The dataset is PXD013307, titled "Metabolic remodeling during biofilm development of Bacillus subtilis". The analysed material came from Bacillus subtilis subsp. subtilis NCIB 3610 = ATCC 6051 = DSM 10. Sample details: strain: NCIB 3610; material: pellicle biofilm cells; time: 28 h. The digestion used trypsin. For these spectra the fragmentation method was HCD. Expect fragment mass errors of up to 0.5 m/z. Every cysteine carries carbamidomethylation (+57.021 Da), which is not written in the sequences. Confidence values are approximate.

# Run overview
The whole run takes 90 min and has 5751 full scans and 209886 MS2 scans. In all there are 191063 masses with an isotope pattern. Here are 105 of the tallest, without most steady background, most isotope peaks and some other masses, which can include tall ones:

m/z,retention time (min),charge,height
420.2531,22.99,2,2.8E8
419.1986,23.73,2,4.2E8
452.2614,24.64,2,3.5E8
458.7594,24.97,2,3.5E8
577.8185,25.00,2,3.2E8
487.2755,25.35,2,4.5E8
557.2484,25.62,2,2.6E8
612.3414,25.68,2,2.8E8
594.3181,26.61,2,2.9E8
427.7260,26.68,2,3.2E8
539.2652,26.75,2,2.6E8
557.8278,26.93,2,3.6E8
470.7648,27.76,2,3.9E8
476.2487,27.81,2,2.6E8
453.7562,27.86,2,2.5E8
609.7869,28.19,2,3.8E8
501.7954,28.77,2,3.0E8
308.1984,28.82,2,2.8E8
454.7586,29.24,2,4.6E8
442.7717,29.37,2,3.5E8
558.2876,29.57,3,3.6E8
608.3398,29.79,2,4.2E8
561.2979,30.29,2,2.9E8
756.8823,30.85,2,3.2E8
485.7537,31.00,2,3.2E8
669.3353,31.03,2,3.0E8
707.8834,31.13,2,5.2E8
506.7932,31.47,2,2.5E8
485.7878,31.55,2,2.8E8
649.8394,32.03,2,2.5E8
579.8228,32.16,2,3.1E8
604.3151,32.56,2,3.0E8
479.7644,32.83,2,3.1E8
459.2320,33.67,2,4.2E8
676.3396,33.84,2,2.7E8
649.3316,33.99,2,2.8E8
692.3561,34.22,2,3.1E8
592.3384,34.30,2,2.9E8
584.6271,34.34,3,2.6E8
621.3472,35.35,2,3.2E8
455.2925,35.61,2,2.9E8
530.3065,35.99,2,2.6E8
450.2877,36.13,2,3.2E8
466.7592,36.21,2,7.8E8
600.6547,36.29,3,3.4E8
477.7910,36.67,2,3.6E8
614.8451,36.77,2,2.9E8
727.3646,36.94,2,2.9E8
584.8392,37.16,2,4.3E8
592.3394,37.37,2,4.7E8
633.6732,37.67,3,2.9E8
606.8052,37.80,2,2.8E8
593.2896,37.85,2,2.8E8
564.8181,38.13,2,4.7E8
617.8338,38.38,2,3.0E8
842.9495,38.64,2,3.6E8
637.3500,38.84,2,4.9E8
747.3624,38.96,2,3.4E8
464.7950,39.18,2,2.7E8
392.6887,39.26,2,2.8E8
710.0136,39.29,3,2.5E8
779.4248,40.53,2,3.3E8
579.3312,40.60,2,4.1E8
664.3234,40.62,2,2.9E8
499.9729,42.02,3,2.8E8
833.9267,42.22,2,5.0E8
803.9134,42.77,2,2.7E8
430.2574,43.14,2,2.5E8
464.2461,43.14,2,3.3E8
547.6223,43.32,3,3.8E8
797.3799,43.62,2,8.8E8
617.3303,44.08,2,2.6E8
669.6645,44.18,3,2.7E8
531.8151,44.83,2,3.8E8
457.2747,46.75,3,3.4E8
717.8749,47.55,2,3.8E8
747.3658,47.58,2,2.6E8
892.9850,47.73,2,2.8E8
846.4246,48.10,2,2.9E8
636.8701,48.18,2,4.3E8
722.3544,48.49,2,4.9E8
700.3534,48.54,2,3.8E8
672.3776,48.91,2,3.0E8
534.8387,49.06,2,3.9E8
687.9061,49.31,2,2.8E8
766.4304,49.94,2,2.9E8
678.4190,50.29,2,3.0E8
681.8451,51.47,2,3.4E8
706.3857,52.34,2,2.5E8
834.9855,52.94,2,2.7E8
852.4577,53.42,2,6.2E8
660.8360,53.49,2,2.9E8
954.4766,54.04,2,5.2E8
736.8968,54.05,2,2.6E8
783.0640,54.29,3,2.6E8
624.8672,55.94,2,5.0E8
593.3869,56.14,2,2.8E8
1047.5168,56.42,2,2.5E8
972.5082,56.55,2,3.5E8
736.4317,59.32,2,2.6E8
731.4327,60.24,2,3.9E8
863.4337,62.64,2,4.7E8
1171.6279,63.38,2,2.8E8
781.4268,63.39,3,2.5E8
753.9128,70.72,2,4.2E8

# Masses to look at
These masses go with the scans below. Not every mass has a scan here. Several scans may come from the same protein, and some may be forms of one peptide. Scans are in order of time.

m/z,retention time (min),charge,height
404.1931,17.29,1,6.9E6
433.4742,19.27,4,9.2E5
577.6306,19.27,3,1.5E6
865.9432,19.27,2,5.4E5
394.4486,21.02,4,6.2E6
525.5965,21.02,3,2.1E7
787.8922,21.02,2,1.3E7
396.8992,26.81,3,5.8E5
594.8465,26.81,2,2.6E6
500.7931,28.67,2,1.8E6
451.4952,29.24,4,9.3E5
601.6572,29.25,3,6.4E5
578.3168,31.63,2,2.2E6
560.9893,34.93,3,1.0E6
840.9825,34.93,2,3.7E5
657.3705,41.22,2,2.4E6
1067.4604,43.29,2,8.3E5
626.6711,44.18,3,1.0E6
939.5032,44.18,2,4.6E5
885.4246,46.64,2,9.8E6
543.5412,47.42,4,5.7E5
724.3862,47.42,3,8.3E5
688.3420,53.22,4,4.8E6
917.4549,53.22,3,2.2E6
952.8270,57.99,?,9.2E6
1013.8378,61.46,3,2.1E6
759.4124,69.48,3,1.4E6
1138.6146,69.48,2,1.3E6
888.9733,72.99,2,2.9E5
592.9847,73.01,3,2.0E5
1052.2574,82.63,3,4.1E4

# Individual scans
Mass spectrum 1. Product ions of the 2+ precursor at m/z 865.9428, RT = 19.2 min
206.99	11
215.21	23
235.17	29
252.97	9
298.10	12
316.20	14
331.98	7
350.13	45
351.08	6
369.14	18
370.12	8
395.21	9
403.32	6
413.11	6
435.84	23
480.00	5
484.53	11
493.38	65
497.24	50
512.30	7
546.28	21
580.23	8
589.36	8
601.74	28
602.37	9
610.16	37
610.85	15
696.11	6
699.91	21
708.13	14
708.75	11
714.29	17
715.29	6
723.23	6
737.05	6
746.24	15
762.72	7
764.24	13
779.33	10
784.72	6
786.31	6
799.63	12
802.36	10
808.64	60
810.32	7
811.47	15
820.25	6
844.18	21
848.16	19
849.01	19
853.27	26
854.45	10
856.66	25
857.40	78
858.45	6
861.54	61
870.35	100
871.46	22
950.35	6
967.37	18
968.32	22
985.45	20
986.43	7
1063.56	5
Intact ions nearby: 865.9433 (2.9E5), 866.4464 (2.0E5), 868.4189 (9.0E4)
Ion assignments: 497.24 -> y4, 870.35 -> y7 +GCR, 435.84 -> y7^2, 985.45 -> y8 +N[Deamidated], 493.38 -> y8^2, 610.16 -> y10^2 +PH, 808.64 -> y14^2, 215.21 -> b2 +DV, 316.20 -> b3 +T, 413.11 -> b4 +P, 512.30 -> b5 +V, 746.24 -> b7 +PH, 861.54 -> b8 +N[Deamidated], 298.10 -> b3-18, 395.21 -> b4-18, 871.46 -> y7+i, 986.43 -> y8+i
Matches:
1) DVTPVPHN[Deamidated]GCRPPKR (99%)

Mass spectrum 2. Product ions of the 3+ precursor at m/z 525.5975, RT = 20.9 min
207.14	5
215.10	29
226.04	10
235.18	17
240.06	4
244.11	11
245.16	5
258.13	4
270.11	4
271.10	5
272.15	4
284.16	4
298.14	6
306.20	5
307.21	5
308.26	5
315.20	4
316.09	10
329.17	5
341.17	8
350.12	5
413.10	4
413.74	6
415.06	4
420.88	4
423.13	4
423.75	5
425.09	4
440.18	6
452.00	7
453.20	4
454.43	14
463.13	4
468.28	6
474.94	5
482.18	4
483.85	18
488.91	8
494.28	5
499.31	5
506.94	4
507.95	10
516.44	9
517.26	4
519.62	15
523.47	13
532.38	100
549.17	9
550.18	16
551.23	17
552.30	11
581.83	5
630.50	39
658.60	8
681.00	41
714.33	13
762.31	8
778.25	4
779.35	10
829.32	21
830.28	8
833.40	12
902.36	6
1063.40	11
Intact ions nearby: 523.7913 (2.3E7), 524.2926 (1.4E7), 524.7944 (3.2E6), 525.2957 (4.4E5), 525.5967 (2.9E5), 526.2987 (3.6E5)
Relative to scan 1, the neutral mass is about 156.10 Da lighter. Recurring here: scan 1's b2, b3 and b4. Moved by the same mass, divided by the ion's charge: that scan's y4 to 341.17 (y3 here), y7 to 714.33 (y6 here), y8 to 829.32 (y7 here), y10^2 to 532.38 (y9^2 here).
Ion assignments: 244.11 -> y2 +PK, 341.17 -> y3 +P, 329.17 -> y5^2 +CR, 714.33 -> y6 +G, 829.32 -> y7 +N[Deamidated], 483.85 -> y8^2 +H, 1063.40 -> y9 +P, 532.38 -> y9^2, 581.83 -> y10^2 +V, 630.50 -> y11^2 +P, 681.00 -> y12^2 +T, 454.43 -> y12^3, 215.10 -> b2 +DV, 316.09 -> b3 +T, 413.10 -> b4 +P, 226.04 -> y2-18, 298.14 -> b3-18, 494.28 -> b5-18, 519.62 -> prec-18^3, 830.28 -> y7+i
Matches:
1) DVTPVPHN[Deamidated]GCRPPK (90%)

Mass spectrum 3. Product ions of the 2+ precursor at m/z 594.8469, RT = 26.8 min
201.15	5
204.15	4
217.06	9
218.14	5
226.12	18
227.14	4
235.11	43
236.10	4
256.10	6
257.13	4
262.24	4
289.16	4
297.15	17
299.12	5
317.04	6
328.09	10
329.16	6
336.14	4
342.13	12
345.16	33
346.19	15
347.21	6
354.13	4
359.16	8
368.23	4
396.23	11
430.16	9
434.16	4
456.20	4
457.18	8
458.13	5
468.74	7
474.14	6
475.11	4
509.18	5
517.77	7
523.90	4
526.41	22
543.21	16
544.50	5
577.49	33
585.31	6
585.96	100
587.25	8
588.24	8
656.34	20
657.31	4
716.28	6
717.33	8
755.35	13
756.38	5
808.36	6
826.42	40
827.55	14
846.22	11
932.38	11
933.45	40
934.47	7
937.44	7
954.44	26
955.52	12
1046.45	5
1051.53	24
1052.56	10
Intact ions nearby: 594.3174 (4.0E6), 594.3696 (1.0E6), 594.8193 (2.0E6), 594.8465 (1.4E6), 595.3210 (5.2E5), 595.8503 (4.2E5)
Ion assignments: 359.16 -> y3 +PSR, 430.16 -> y4 +A, 543.21 -> y5 +L, 656.34 -> y6 +I, 755.35 -> y7 +V, 826.42 -> y8 +A, 954.44 -> y9 +Q, 1051.53 -> y10 +P, 526.41 -> y10^2, 235.11 -> b2 +HP, 434.16 -> b4 +QA, 342.13 -> y3-17, 808.36 -> y8-18, 937.44 -> y9-17, 217.06 -> b2-18, 345.16 -> b3-18, 585.96 -> prec-18^2, 657.31 -> y6+i, 756.38 -> y7+i, 827.55 -> y8+i, 955.52 -> y9+i, 1052.56 -> y10+i
Matches:
1) HPQAVILAPSR (99%)

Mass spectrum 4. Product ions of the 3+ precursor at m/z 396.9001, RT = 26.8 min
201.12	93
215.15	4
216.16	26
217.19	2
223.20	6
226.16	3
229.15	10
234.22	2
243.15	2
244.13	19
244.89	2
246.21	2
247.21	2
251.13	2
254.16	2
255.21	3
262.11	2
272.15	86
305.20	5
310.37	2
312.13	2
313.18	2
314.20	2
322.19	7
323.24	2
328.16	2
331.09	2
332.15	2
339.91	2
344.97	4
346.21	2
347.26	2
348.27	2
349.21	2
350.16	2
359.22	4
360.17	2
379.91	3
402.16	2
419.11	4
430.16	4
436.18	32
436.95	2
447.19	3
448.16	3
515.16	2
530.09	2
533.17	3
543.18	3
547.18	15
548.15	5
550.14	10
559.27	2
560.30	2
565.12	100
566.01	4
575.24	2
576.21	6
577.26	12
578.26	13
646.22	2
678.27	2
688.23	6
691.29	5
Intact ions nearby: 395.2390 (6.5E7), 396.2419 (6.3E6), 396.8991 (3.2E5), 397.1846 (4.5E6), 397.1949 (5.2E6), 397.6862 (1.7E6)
Ion assignments: 359.22 -> y3 +PSR, 430.16 -> y4 +A, 543.18 -> y5 +L, 272.15 -> y5^2, 533.17 -> b5, 244.13 -> y2-18
Matches:
1) HPQAVILAPSR (35%)
2) something unlisted (65%)

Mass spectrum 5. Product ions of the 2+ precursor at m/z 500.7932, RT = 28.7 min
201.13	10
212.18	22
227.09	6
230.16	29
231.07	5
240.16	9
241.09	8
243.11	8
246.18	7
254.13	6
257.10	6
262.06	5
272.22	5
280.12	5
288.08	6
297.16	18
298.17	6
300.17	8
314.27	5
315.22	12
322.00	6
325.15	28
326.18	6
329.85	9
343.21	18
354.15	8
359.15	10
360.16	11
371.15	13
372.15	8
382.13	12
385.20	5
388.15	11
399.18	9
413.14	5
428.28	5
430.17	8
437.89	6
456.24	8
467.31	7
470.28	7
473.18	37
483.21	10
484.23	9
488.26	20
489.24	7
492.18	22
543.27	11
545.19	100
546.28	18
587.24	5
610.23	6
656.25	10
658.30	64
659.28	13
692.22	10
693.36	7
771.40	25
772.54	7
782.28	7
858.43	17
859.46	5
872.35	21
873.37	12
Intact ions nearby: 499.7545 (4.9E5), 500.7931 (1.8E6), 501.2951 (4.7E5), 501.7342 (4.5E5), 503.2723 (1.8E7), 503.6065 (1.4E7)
Ion assignments: 246.18 -> y2 +VK, 360.16 -> y3 +N, 488.26 -> y5 +GA, 545.19 -> y6 +G, 658.30 -> y7 +I, 329.85 -> y7^2, 771.40 -> y8 +L, 858.43 -> y9 +S, 230.16 -> b3 +AAS, 343.21 -> b4 +L, 456.24 -> b5 +I, 413.14 -> y4-18, 325.15 -> b4-18, 315.22 -> a4, 489.24 -> y5+i, 546.28 -> y6+i, 659.28 -> y7+i, 772.54 -> y8+i, 859.46 -> y9+i
Matches:
1) AASLIGGANVK (99%)

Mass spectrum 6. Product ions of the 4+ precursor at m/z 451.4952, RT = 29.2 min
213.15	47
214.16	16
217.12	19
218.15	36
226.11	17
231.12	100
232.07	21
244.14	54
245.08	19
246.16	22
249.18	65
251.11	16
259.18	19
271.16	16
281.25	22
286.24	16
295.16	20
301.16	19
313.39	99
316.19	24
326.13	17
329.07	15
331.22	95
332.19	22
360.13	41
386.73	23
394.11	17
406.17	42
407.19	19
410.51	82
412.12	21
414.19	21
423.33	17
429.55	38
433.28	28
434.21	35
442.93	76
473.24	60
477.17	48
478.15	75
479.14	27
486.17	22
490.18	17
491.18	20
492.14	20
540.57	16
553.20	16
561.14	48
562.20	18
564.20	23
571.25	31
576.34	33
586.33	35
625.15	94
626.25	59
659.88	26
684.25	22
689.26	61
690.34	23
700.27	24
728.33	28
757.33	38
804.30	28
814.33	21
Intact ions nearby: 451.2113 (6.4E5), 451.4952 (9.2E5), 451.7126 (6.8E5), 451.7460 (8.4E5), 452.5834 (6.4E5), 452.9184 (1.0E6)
Ion assignments: 218.15 -> y2 +AK, 434.21 -> y4 +SE, 571.25 -> y5 +H, 286.24 -> y5^2, 684.25 -> y6 +L, 477.17 -> y9^2 +LGV, 659.88 -> y12^2 +HVE, 728.33 -> y13^2 +H, 553.20 -> y5-18 or b15^3
Matches:
1) LAYHHVELGVLHSEAK (99%)

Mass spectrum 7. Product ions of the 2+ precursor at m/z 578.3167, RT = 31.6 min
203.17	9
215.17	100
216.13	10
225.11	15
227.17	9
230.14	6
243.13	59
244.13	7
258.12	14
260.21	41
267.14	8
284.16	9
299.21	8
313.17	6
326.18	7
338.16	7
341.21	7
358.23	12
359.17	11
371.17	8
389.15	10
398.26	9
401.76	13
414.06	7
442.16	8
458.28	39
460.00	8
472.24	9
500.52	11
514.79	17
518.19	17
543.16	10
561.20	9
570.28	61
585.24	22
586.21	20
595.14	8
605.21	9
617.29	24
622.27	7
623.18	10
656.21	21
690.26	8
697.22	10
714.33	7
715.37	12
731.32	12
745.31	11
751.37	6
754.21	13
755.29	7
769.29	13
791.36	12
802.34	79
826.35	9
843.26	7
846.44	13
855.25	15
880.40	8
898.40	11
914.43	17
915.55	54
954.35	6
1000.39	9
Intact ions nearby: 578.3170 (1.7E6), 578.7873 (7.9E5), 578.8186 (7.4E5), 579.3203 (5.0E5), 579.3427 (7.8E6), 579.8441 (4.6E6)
Ion assignments: 260.21 -> y2 +LK, 585.24 -> y5 +PEV, 714.33 -> y6 +E, 243.13 -> b2 +EL, 442.16 -> b4 +AQ, 341.21 -> y3-18, 225.11 -> b2-18, 215.17 -> a2, 414.06 -> a4, 570.28 -> prec-17^2
Matches:
1) ELAQEPEVLK (90%)

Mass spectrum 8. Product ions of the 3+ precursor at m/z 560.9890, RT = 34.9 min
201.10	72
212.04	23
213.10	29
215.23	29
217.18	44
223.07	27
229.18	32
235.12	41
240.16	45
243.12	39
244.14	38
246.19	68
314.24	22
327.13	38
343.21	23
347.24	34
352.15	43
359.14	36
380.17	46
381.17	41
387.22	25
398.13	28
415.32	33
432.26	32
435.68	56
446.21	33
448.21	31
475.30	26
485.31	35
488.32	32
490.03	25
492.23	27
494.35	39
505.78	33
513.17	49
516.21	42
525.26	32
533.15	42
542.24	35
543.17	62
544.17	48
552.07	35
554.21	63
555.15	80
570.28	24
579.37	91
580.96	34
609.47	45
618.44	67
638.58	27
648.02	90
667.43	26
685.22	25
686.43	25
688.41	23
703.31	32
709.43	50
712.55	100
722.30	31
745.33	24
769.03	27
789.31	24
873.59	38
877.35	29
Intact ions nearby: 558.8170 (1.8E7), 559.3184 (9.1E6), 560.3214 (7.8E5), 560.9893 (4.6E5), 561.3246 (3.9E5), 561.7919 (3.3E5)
Ion assignments: 246.19 -> y2 +VK, 347.24 -> y3 +T, 446.21 -> y4 +V, 688.41 -> y6 +LE, 789.31 -> y7 +T, 494.35 -> y8^2 +K[Butyryl], 579.37 -> y10^2 +GL, 648.02 -> y11^2 +H, 712.55 -> y12^2 +E, 475.30 -> y12^3, 769.03 -> y13^2 +I, 387.22 -> b4, 554.21 -> b10^2, 618.44 -> b11^2 +E, 555.15 -> prec-18^3
Matches:
1) GSIEHGLK[Butyryl]TLEVTVK (85%)
2) something unlisted (15%)

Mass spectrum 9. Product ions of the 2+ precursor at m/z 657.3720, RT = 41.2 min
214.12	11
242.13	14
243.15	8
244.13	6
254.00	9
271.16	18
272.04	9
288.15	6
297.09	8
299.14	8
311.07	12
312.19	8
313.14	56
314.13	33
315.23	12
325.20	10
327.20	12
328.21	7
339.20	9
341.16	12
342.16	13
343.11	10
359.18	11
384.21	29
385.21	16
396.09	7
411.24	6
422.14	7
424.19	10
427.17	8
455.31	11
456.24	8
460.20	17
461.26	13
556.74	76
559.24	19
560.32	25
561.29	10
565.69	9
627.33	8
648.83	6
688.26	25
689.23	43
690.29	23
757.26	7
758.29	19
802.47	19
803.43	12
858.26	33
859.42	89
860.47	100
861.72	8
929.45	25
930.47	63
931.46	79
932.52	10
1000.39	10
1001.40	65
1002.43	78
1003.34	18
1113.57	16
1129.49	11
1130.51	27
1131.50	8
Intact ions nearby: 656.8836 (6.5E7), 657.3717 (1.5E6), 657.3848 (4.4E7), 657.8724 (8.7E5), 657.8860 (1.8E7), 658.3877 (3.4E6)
Ion assignments: none
Matches: none found

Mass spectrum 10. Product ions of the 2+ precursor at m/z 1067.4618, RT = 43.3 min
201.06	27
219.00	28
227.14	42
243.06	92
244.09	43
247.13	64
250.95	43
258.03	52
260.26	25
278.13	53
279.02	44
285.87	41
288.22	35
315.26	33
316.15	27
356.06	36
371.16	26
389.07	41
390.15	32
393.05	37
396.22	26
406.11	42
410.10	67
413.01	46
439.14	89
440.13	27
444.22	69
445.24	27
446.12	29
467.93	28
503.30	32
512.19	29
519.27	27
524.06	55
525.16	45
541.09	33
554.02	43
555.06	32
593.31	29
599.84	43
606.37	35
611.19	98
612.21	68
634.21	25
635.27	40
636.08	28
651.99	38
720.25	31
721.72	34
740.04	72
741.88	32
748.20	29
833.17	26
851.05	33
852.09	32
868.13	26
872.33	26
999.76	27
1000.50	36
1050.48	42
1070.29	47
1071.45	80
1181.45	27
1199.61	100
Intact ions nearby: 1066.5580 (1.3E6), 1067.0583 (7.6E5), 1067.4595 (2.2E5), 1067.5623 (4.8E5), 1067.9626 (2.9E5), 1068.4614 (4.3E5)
Ion assignments: 439.14 -> y3 +YEK, 554.02 -> y4 +D, 611.19 -> y5 +G, 740.04 -> y6 +E, 868.13 -> y7 +Q, 1070.29 -> y9 +AM, 1199.61 -> y10 +E, 741.88 -> y13^2 +LGI, 247.13 -> b2 +MD, 410.10 -> b3 +Y, 524.06 -> b4 +N, 651.99 -> b5 +Q, 593.31 -> y5-18, 1181.45 -> y10-18, 634.21 -> b5-18, 748.20 -> b6-17, 219.00 -> a2, 440.13 -> y3+i
Matches:
1) MDYNQLGIEAMQEGDYEK (99%)

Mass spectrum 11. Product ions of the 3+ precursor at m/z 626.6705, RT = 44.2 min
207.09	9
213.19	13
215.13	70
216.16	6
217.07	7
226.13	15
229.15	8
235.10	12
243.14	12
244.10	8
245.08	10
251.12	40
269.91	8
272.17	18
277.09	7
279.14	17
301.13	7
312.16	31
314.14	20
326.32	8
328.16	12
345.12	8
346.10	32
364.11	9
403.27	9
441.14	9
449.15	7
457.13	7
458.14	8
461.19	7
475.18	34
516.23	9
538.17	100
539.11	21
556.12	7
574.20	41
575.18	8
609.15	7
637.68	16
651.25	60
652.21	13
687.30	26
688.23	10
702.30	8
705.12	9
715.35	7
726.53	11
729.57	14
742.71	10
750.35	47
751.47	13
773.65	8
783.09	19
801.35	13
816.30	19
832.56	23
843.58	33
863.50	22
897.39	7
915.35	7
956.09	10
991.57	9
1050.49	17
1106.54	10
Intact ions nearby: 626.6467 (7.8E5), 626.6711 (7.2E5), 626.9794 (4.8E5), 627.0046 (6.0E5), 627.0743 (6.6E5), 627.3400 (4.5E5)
Ion assignments: 312.16 -> y2 +HR, 441.14 -> y3 +E, 538.17 -> y4 +P, 651.25 -> y5 +L, 326.32 -> y5^2, 750.35 -> y6 +V, 863.50 -> y7 +L, 991.57 -> y8 +Q, 1106.54 -> y9 +D, 403.27 -> y10^3 +T, 726.53 -> y12^2 +DE, 783.09 -> y13^2 +L, 832.56 -> y14^2 +V, 215.13 -> b2 +TI, 314.14 -> b3 +V, 843.58 -> b15-18^2, 539.11 -> y4+i, 652.21 -> y5+i, 751.47 -> y6+i
Matches:
1) TIVLDETDQLVLPEHR (99%)

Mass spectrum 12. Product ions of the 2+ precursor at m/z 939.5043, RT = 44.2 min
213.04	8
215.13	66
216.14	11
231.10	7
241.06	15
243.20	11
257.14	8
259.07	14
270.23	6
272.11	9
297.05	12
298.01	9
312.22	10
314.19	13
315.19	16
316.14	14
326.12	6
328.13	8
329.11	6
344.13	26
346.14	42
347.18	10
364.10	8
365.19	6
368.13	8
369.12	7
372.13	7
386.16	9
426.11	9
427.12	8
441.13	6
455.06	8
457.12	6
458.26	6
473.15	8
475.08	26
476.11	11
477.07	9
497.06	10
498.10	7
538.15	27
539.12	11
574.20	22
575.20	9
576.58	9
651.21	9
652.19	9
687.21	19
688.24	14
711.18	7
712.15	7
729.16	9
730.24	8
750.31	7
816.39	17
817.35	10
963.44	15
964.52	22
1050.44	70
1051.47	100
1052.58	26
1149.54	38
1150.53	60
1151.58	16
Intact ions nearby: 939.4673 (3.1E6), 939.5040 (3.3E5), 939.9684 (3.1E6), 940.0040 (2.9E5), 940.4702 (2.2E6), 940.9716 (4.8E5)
Same neutral mass as scan 11, at another charge and at about the same time. The peaks in common include scan 11's b2, b3, y2, y3, y4, y5 and y6.
Ion assignments: 312.22 -> y2 +HR, 441.13 -> y3 +E, 538.15 -> y4 +P, 651.21 -> y5 +L, 750.31 -> y6 +V, 215.13 -> b2 +TI, 314.19 -> b3 +V, 539.12 -> y4+i
Matches:
1) TIVLDETDQLVLPEHR (90%)

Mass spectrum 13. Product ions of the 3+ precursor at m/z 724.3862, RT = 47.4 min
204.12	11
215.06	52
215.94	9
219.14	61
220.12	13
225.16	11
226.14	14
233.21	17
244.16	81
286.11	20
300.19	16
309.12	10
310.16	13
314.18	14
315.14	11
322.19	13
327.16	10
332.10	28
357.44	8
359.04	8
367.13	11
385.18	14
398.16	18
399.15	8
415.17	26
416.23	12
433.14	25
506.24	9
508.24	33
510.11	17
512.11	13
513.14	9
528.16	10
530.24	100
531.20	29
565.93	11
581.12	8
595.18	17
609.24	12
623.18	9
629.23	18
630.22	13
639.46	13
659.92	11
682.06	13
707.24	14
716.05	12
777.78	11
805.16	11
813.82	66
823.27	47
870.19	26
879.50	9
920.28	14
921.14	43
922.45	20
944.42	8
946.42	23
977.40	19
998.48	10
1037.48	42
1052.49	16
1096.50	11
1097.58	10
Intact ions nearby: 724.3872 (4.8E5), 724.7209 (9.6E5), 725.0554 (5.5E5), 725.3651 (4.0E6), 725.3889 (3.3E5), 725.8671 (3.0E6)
Ion assignments: 204.12 -> y2 +GK, 530.24 -> y5 +PTQ, 629.23 -> y6 +V, 879.50 -> y8 +HI, 565.93 -> y10^2 +NH, 639.46 -> y11^2 +F, 777.78 -> y13^2 +NY, 813.82 -> y14^2 +A, 977.40 -> y17^2 +ITI, 219.14 -> b2 +AF, 314.18 -> b3-18 or y3-18, 332.10 -> y3 or b3, 415.17 -> b4-18 or y4-18, 433.14 -> y4 or b4, 870.19 -> y15^2 or b15^2, 920.28 -> y16^2 or b16^2, 531.20 -> y5+i
Matches:
1) AFITIANYFNHHIVPTQGK (99%)

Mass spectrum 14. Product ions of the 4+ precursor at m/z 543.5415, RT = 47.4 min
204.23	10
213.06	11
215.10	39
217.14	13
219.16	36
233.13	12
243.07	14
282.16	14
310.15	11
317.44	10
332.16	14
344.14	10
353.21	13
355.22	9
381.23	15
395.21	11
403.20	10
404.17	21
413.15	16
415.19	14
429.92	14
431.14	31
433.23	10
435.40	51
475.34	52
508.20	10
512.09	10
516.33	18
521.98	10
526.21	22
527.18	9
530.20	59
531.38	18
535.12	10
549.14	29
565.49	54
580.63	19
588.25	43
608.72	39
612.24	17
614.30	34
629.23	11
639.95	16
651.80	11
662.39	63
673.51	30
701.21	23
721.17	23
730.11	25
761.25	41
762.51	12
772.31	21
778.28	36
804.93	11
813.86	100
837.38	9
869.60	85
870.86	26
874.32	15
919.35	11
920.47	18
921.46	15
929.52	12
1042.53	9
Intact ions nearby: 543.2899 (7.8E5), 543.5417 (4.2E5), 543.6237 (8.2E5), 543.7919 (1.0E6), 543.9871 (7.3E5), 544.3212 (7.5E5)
The same neutral mass as scan 13, at another charge and at about the same time. Recurring here: that scan's b2, y2, y5, y6 and y14^2.
Ion assignments: 204.23 -> y2 +GK, 530.20 -> y5 +PTQ, 629.23 -> y6 +V, 721.17 -> y12^2, 778.28 -> y13^2 +N, 813.86 -> y14^2 +A, 219.16 -> b2 +AF, 217.14 -> y4^2 or b4^2, 332.16 -> y3 or b3, 415.19 -> b4-18 or y4-18, 433.23 -> y4 or b4, 580.63 -> y15^3 or b15^3, 614.30 -> y16^3 or b16^3, 920.47 -> y16^2 or b16^2, 531.38 -> y5+i
Matches:
1) AFITIANYFNHHIVPTQGK (99%)

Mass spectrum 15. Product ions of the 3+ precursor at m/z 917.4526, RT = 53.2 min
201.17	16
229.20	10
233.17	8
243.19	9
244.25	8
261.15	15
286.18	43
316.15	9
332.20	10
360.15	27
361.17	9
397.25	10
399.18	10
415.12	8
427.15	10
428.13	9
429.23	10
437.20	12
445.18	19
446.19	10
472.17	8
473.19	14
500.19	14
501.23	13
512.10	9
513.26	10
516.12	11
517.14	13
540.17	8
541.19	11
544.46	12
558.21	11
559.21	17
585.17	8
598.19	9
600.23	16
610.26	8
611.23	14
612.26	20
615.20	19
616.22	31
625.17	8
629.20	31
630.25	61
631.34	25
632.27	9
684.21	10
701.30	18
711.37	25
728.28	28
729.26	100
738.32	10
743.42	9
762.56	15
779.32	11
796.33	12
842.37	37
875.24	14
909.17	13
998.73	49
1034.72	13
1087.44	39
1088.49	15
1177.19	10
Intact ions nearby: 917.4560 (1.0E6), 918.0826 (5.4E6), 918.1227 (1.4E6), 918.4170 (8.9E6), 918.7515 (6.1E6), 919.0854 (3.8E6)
Ion assignments: 875.24 -> y7, 1087.44 -> y9 +PD, 544.46 -> y9^2, 762.56 -> y13^2, 998.73 -> y17^2, 286.18 -> b3 +GLD, 399.18 -> b4 +I, 728.28 -> y6-18, 729.26 -> y6-17, 738.32 -> b7-17, 1088.49 -> y9+i
Matches:
1) GLDIENLPYVIHADIPDEDGYVHR (90%)

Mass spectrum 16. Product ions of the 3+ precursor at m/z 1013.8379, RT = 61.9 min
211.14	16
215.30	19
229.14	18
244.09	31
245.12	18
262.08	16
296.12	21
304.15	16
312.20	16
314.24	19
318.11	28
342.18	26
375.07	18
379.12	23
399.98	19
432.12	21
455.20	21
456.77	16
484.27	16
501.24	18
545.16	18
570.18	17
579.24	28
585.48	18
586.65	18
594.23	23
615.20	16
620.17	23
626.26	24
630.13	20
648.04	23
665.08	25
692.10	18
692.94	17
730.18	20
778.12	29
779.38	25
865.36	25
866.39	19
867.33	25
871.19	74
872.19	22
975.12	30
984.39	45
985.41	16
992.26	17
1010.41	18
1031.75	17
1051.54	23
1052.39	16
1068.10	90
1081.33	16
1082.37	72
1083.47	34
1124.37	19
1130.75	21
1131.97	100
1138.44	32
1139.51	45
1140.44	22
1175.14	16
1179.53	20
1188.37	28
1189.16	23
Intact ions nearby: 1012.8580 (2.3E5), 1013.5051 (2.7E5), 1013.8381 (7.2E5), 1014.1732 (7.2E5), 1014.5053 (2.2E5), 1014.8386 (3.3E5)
Ion assignments: none
Matches: no reliable match

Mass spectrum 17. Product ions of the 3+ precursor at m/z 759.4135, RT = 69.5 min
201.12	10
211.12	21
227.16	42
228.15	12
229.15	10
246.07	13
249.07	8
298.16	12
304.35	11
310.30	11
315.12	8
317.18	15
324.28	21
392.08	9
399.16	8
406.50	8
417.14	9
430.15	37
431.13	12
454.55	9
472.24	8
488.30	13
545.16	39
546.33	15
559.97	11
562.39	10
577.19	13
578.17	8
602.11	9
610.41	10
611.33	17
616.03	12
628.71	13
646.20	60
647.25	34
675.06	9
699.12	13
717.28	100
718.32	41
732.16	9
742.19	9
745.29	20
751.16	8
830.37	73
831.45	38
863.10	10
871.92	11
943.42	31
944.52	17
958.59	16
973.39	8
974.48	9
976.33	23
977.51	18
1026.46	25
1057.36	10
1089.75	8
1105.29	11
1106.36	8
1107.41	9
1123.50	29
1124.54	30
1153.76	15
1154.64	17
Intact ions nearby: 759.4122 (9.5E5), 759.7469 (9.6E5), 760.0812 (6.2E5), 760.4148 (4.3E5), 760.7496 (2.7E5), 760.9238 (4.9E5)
Ion assignments: 246.07 -> y2 +AR, 317.18 -> y3 +A, 430.15 -> y4 +I, 545.16 -> y5 +D, 646.20 -> y6 +T, 717.28 -> y7 +A, 830.37 -> y8 +L, 943.42 -> y9 +L, 472.24 -> y9^2, 1153.76 -> y11 +PL, 577.19 -> y11^2, 227.16 -> b2 +II, 298.16 -> b3 +A, 399.16 -> b4 +T, 976.33 -> b9, 1123.50 -> b10 +F, 562.39 -> b10^2, 431.13 -> y4+i, 647.25 -> y6+i, 718.32 -> y7+i, 831.45 -> y8+i, 944.52 -> y9+i, 977.51 -> b9+i
Matches:
1) IIATFEDGEFPLLLATDIAAR (99%)

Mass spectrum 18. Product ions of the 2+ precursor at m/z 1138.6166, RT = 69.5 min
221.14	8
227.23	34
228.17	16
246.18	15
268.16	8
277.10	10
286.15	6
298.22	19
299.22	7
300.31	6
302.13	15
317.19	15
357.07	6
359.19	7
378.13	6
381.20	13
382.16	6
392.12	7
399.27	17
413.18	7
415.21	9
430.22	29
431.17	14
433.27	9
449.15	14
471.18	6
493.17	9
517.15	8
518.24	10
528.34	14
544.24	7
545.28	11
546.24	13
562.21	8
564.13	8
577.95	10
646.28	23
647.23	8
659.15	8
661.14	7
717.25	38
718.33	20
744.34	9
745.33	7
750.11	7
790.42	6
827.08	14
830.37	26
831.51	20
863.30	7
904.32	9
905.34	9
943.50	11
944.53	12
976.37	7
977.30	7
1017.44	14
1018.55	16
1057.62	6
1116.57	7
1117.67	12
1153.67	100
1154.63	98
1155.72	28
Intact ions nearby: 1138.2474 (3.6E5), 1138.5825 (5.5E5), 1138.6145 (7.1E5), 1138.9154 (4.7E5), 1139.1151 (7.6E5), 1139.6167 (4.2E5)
The same neutral mass as scan 17, at another charge and at about the same time. Shared peaks include that scan's y3, y4, y5, y6, y7, y8, y9 and y11.
Ion assignments: 246.18 -> y2 +AR, 317.19 -> y3 +A, 430.22 -> y4 +I, 545.28 -> y5 +D, 646.28 -> y6 +T, 717.25 -> y7 +A, 830.37 -> y8 +L, 943.50 -> y9 +L, 1153.67 -> y11 +PL, 227.23 -> b2 +II, 298.22 -> b3 +A, 399.27 -> b4 +T, 546.24 -> b5 +F, 790.42 -> b7 +ED, 976.37 -> b9 +GE, 413.18 -> y4-17, 381.20 -> b4-18, 528.34 -> b5-18, 518.24 -> a5, 647.23 -> y6+i, 718.33 -> y7+i
Matches:
1) IIATFEDGEFPLLLATDIAAR (99%)

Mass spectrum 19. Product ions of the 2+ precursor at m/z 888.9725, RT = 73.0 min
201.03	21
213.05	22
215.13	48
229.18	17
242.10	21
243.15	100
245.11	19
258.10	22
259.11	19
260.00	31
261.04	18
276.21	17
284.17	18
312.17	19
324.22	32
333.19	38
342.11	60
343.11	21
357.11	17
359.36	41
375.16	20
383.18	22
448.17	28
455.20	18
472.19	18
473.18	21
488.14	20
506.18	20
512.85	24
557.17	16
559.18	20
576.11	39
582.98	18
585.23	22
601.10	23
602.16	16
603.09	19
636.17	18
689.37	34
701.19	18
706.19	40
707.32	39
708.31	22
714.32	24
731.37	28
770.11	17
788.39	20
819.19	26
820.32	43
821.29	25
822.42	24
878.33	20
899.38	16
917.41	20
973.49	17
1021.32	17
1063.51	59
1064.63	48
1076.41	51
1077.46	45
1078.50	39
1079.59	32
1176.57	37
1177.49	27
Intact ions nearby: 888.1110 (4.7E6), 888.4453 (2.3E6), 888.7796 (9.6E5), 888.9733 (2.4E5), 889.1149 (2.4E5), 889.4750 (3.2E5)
Ion assignments: 333.19 -> y2 +WK, 448.17 -> y3 +D, 576.11 -> y4 +Q, 689.37 -> y5 +I, 788.39 -> y6 +V, 1063.51 -> y8 +FQ, 1176.57 -> y9 +I, 243.15 -> b2 +EL, 342.11 -> b3 +V, 473.18 -> b4 +M, 714.32 -> b6 +QI, 559.18 -> y4-17, 899.38 -> y7-17, 324.22 -> b3-18, 455.20 -> b4-18, 215.13 -> a2, 1064.63 -> y8+i, 1177.49 -> y9+i
Matches:
1) ELVMQIFQVIQDWK (99%)

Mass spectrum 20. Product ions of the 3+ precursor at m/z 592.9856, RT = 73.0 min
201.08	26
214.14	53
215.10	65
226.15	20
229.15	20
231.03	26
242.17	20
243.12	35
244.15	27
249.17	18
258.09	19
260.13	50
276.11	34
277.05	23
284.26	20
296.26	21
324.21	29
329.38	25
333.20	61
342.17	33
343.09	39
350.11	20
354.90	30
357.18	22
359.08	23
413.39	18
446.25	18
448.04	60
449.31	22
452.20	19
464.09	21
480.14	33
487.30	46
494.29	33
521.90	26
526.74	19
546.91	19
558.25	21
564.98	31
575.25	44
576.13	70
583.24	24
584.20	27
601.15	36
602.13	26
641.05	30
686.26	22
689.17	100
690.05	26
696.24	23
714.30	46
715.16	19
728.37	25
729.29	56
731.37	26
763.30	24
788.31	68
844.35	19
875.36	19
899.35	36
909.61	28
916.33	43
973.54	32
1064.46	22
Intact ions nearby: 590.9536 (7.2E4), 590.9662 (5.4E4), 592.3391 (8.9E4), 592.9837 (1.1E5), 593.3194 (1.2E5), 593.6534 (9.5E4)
The same neutral mass as scan 19, at another charge and at about the same time. Recurring here: scan 19's b2, b3, b6, y2, y3, y4, y5 and y6.
Ion assignments: 333.20 -> y2 +WK, 448.04 -> y3 +D, 576.13 -> y4 +Q, 689.17 -> y5 +I, 788.31 -> y6 +V, 916.33 -> y7 +Q, 243.12 -> b2 +EL, 342.17 -> b3 +V, 601.15 -> b5 +MQ, 714.30 -> b6 +I, 583.24 -> b5-18, 584.20 -> b5-17, 696.24 -> b6-18, 844.35 -> b7-17, 215.10 -> a2, 686.26 -> a6, 690.05 -> y5+i, 715.16 -> b6+i
Matches:
1) ELVMQIFQVIQDWK (99%)

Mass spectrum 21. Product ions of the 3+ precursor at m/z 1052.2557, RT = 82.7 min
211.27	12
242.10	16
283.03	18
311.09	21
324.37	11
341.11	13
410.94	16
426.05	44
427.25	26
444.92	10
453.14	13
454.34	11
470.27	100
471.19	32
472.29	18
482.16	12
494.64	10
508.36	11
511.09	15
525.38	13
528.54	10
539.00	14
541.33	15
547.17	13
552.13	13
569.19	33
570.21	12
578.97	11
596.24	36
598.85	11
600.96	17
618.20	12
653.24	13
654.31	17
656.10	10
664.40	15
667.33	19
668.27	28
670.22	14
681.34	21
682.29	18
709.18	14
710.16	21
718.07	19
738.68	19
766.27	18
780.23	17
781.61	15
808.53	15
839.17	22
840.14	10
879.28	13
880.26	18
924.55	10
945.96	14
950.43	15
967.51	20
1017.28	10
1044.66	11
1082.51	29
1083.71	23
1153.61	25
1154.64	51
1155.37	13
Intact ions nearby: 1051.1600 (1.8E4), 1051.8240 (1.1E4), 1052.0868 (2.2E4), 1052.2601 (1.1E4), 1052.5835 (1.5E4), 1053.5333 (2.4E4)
Ion assignments: none
Matches: unidentified

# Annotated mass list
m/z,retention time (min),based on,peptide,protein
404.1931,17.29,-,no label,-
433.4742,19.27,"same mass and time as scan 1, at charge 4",DVTPVPHN[Deamidated]GCRPPKR,rpsK
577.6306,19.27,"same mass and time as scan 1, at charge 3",DVTPVPHN[Deamidated]GCRPPKR,rpsK
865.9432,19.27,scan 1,DVTPVPHN[Deamidated]GCRPPKR,rpsK
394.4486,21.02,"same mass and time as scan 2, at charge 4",DVTPVPHN[Deamidated]GCRPPK,rpsK
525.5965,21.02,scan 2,DVTPVPHN[Deamidated]GCRPPK,rpsK
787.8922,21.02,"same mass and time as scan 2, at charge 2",DVTPVPHN[Deamidated]GCRPPK,rpsK
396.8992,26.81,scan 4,HPQAVILAPSR (only a guess),"yfmL, if the peptide is right"
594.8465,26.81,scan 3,HPQAVILAPSR,yfmL
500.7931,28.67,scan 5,AASLIGGANVK,yfmL
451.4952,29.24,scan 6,LAYHHVELGVLHSEAK,yfmL
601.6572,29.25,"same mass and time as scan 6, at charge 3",LAYHHVELGVLHSEAK,yfmL
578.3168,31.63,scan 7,ELAQEPEVLK,yfmL
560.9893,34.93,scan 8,GSIEHGLK[Butyryl]TLEVTVK,rpsK
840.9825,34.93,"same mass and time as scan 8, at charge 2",GSIEHGLK[Butyryl]TLEVTVK,rpsK
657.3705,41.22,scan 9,no label,-
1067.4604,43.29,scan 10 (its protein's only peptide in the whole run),MDYNQLGIEAMQEGDYEK,Tetratricopeptide repeat (TPR) family protein (A0A0D1JKK0) (rests on one peptide)
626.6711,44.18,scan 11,TIVLDETDQLVLPEHR,yfmL
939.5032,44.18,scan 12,TIVLDETDQLVLPEHR,yfmL
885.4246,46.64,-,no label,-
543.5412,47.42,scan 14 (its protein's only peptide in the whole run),AFITIANYFNHHIVPTQGK,yybH (rests on one peptide)
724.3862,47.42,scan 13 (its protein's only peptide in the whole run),AFITIANYFNHHIVPTQGK,yybH (rests on one peptide)
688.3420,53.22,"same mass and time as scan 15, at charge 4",GLDIENLPYVIHADIPDEDGYVHR,yfmL
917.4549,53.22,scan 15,GLDIENLPYVIHADIPDEDGYVHR,yfmL
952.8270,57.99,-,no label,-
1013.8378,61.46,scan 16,no label,-
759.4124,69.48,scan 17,IIATFEDGEFPLLLATDIAAR,yfmL
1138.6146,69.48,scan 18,IIATFEDGEFPLLLATDIAAR,yfmL
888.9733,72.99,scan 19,ELVMQIFQVIQDWK,yfmL
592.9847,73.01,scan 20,ELVMQIFQVIQDWK,yfmL
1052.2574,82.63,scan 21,no label,-

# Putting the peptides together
- Scans 1, 2 and 8: 3 peptides of Small ribosomal subunit protein uS11 (rpsK, P04969). These scans cover residues 75-89 and 114-128 of its 131 residues.
- Scans 3, 5, 6, 7, 11, 12, 15, 17, 18, 19 and 20: 8 peptides of Probable ATP-dependent RNA helicase YfmL (yfmL, O34750). These scans cover residues 72-96, 103-113, 149-164, 197-206, 261-276 and 283-327 of its 376 residues. Scan 4 may belong here too.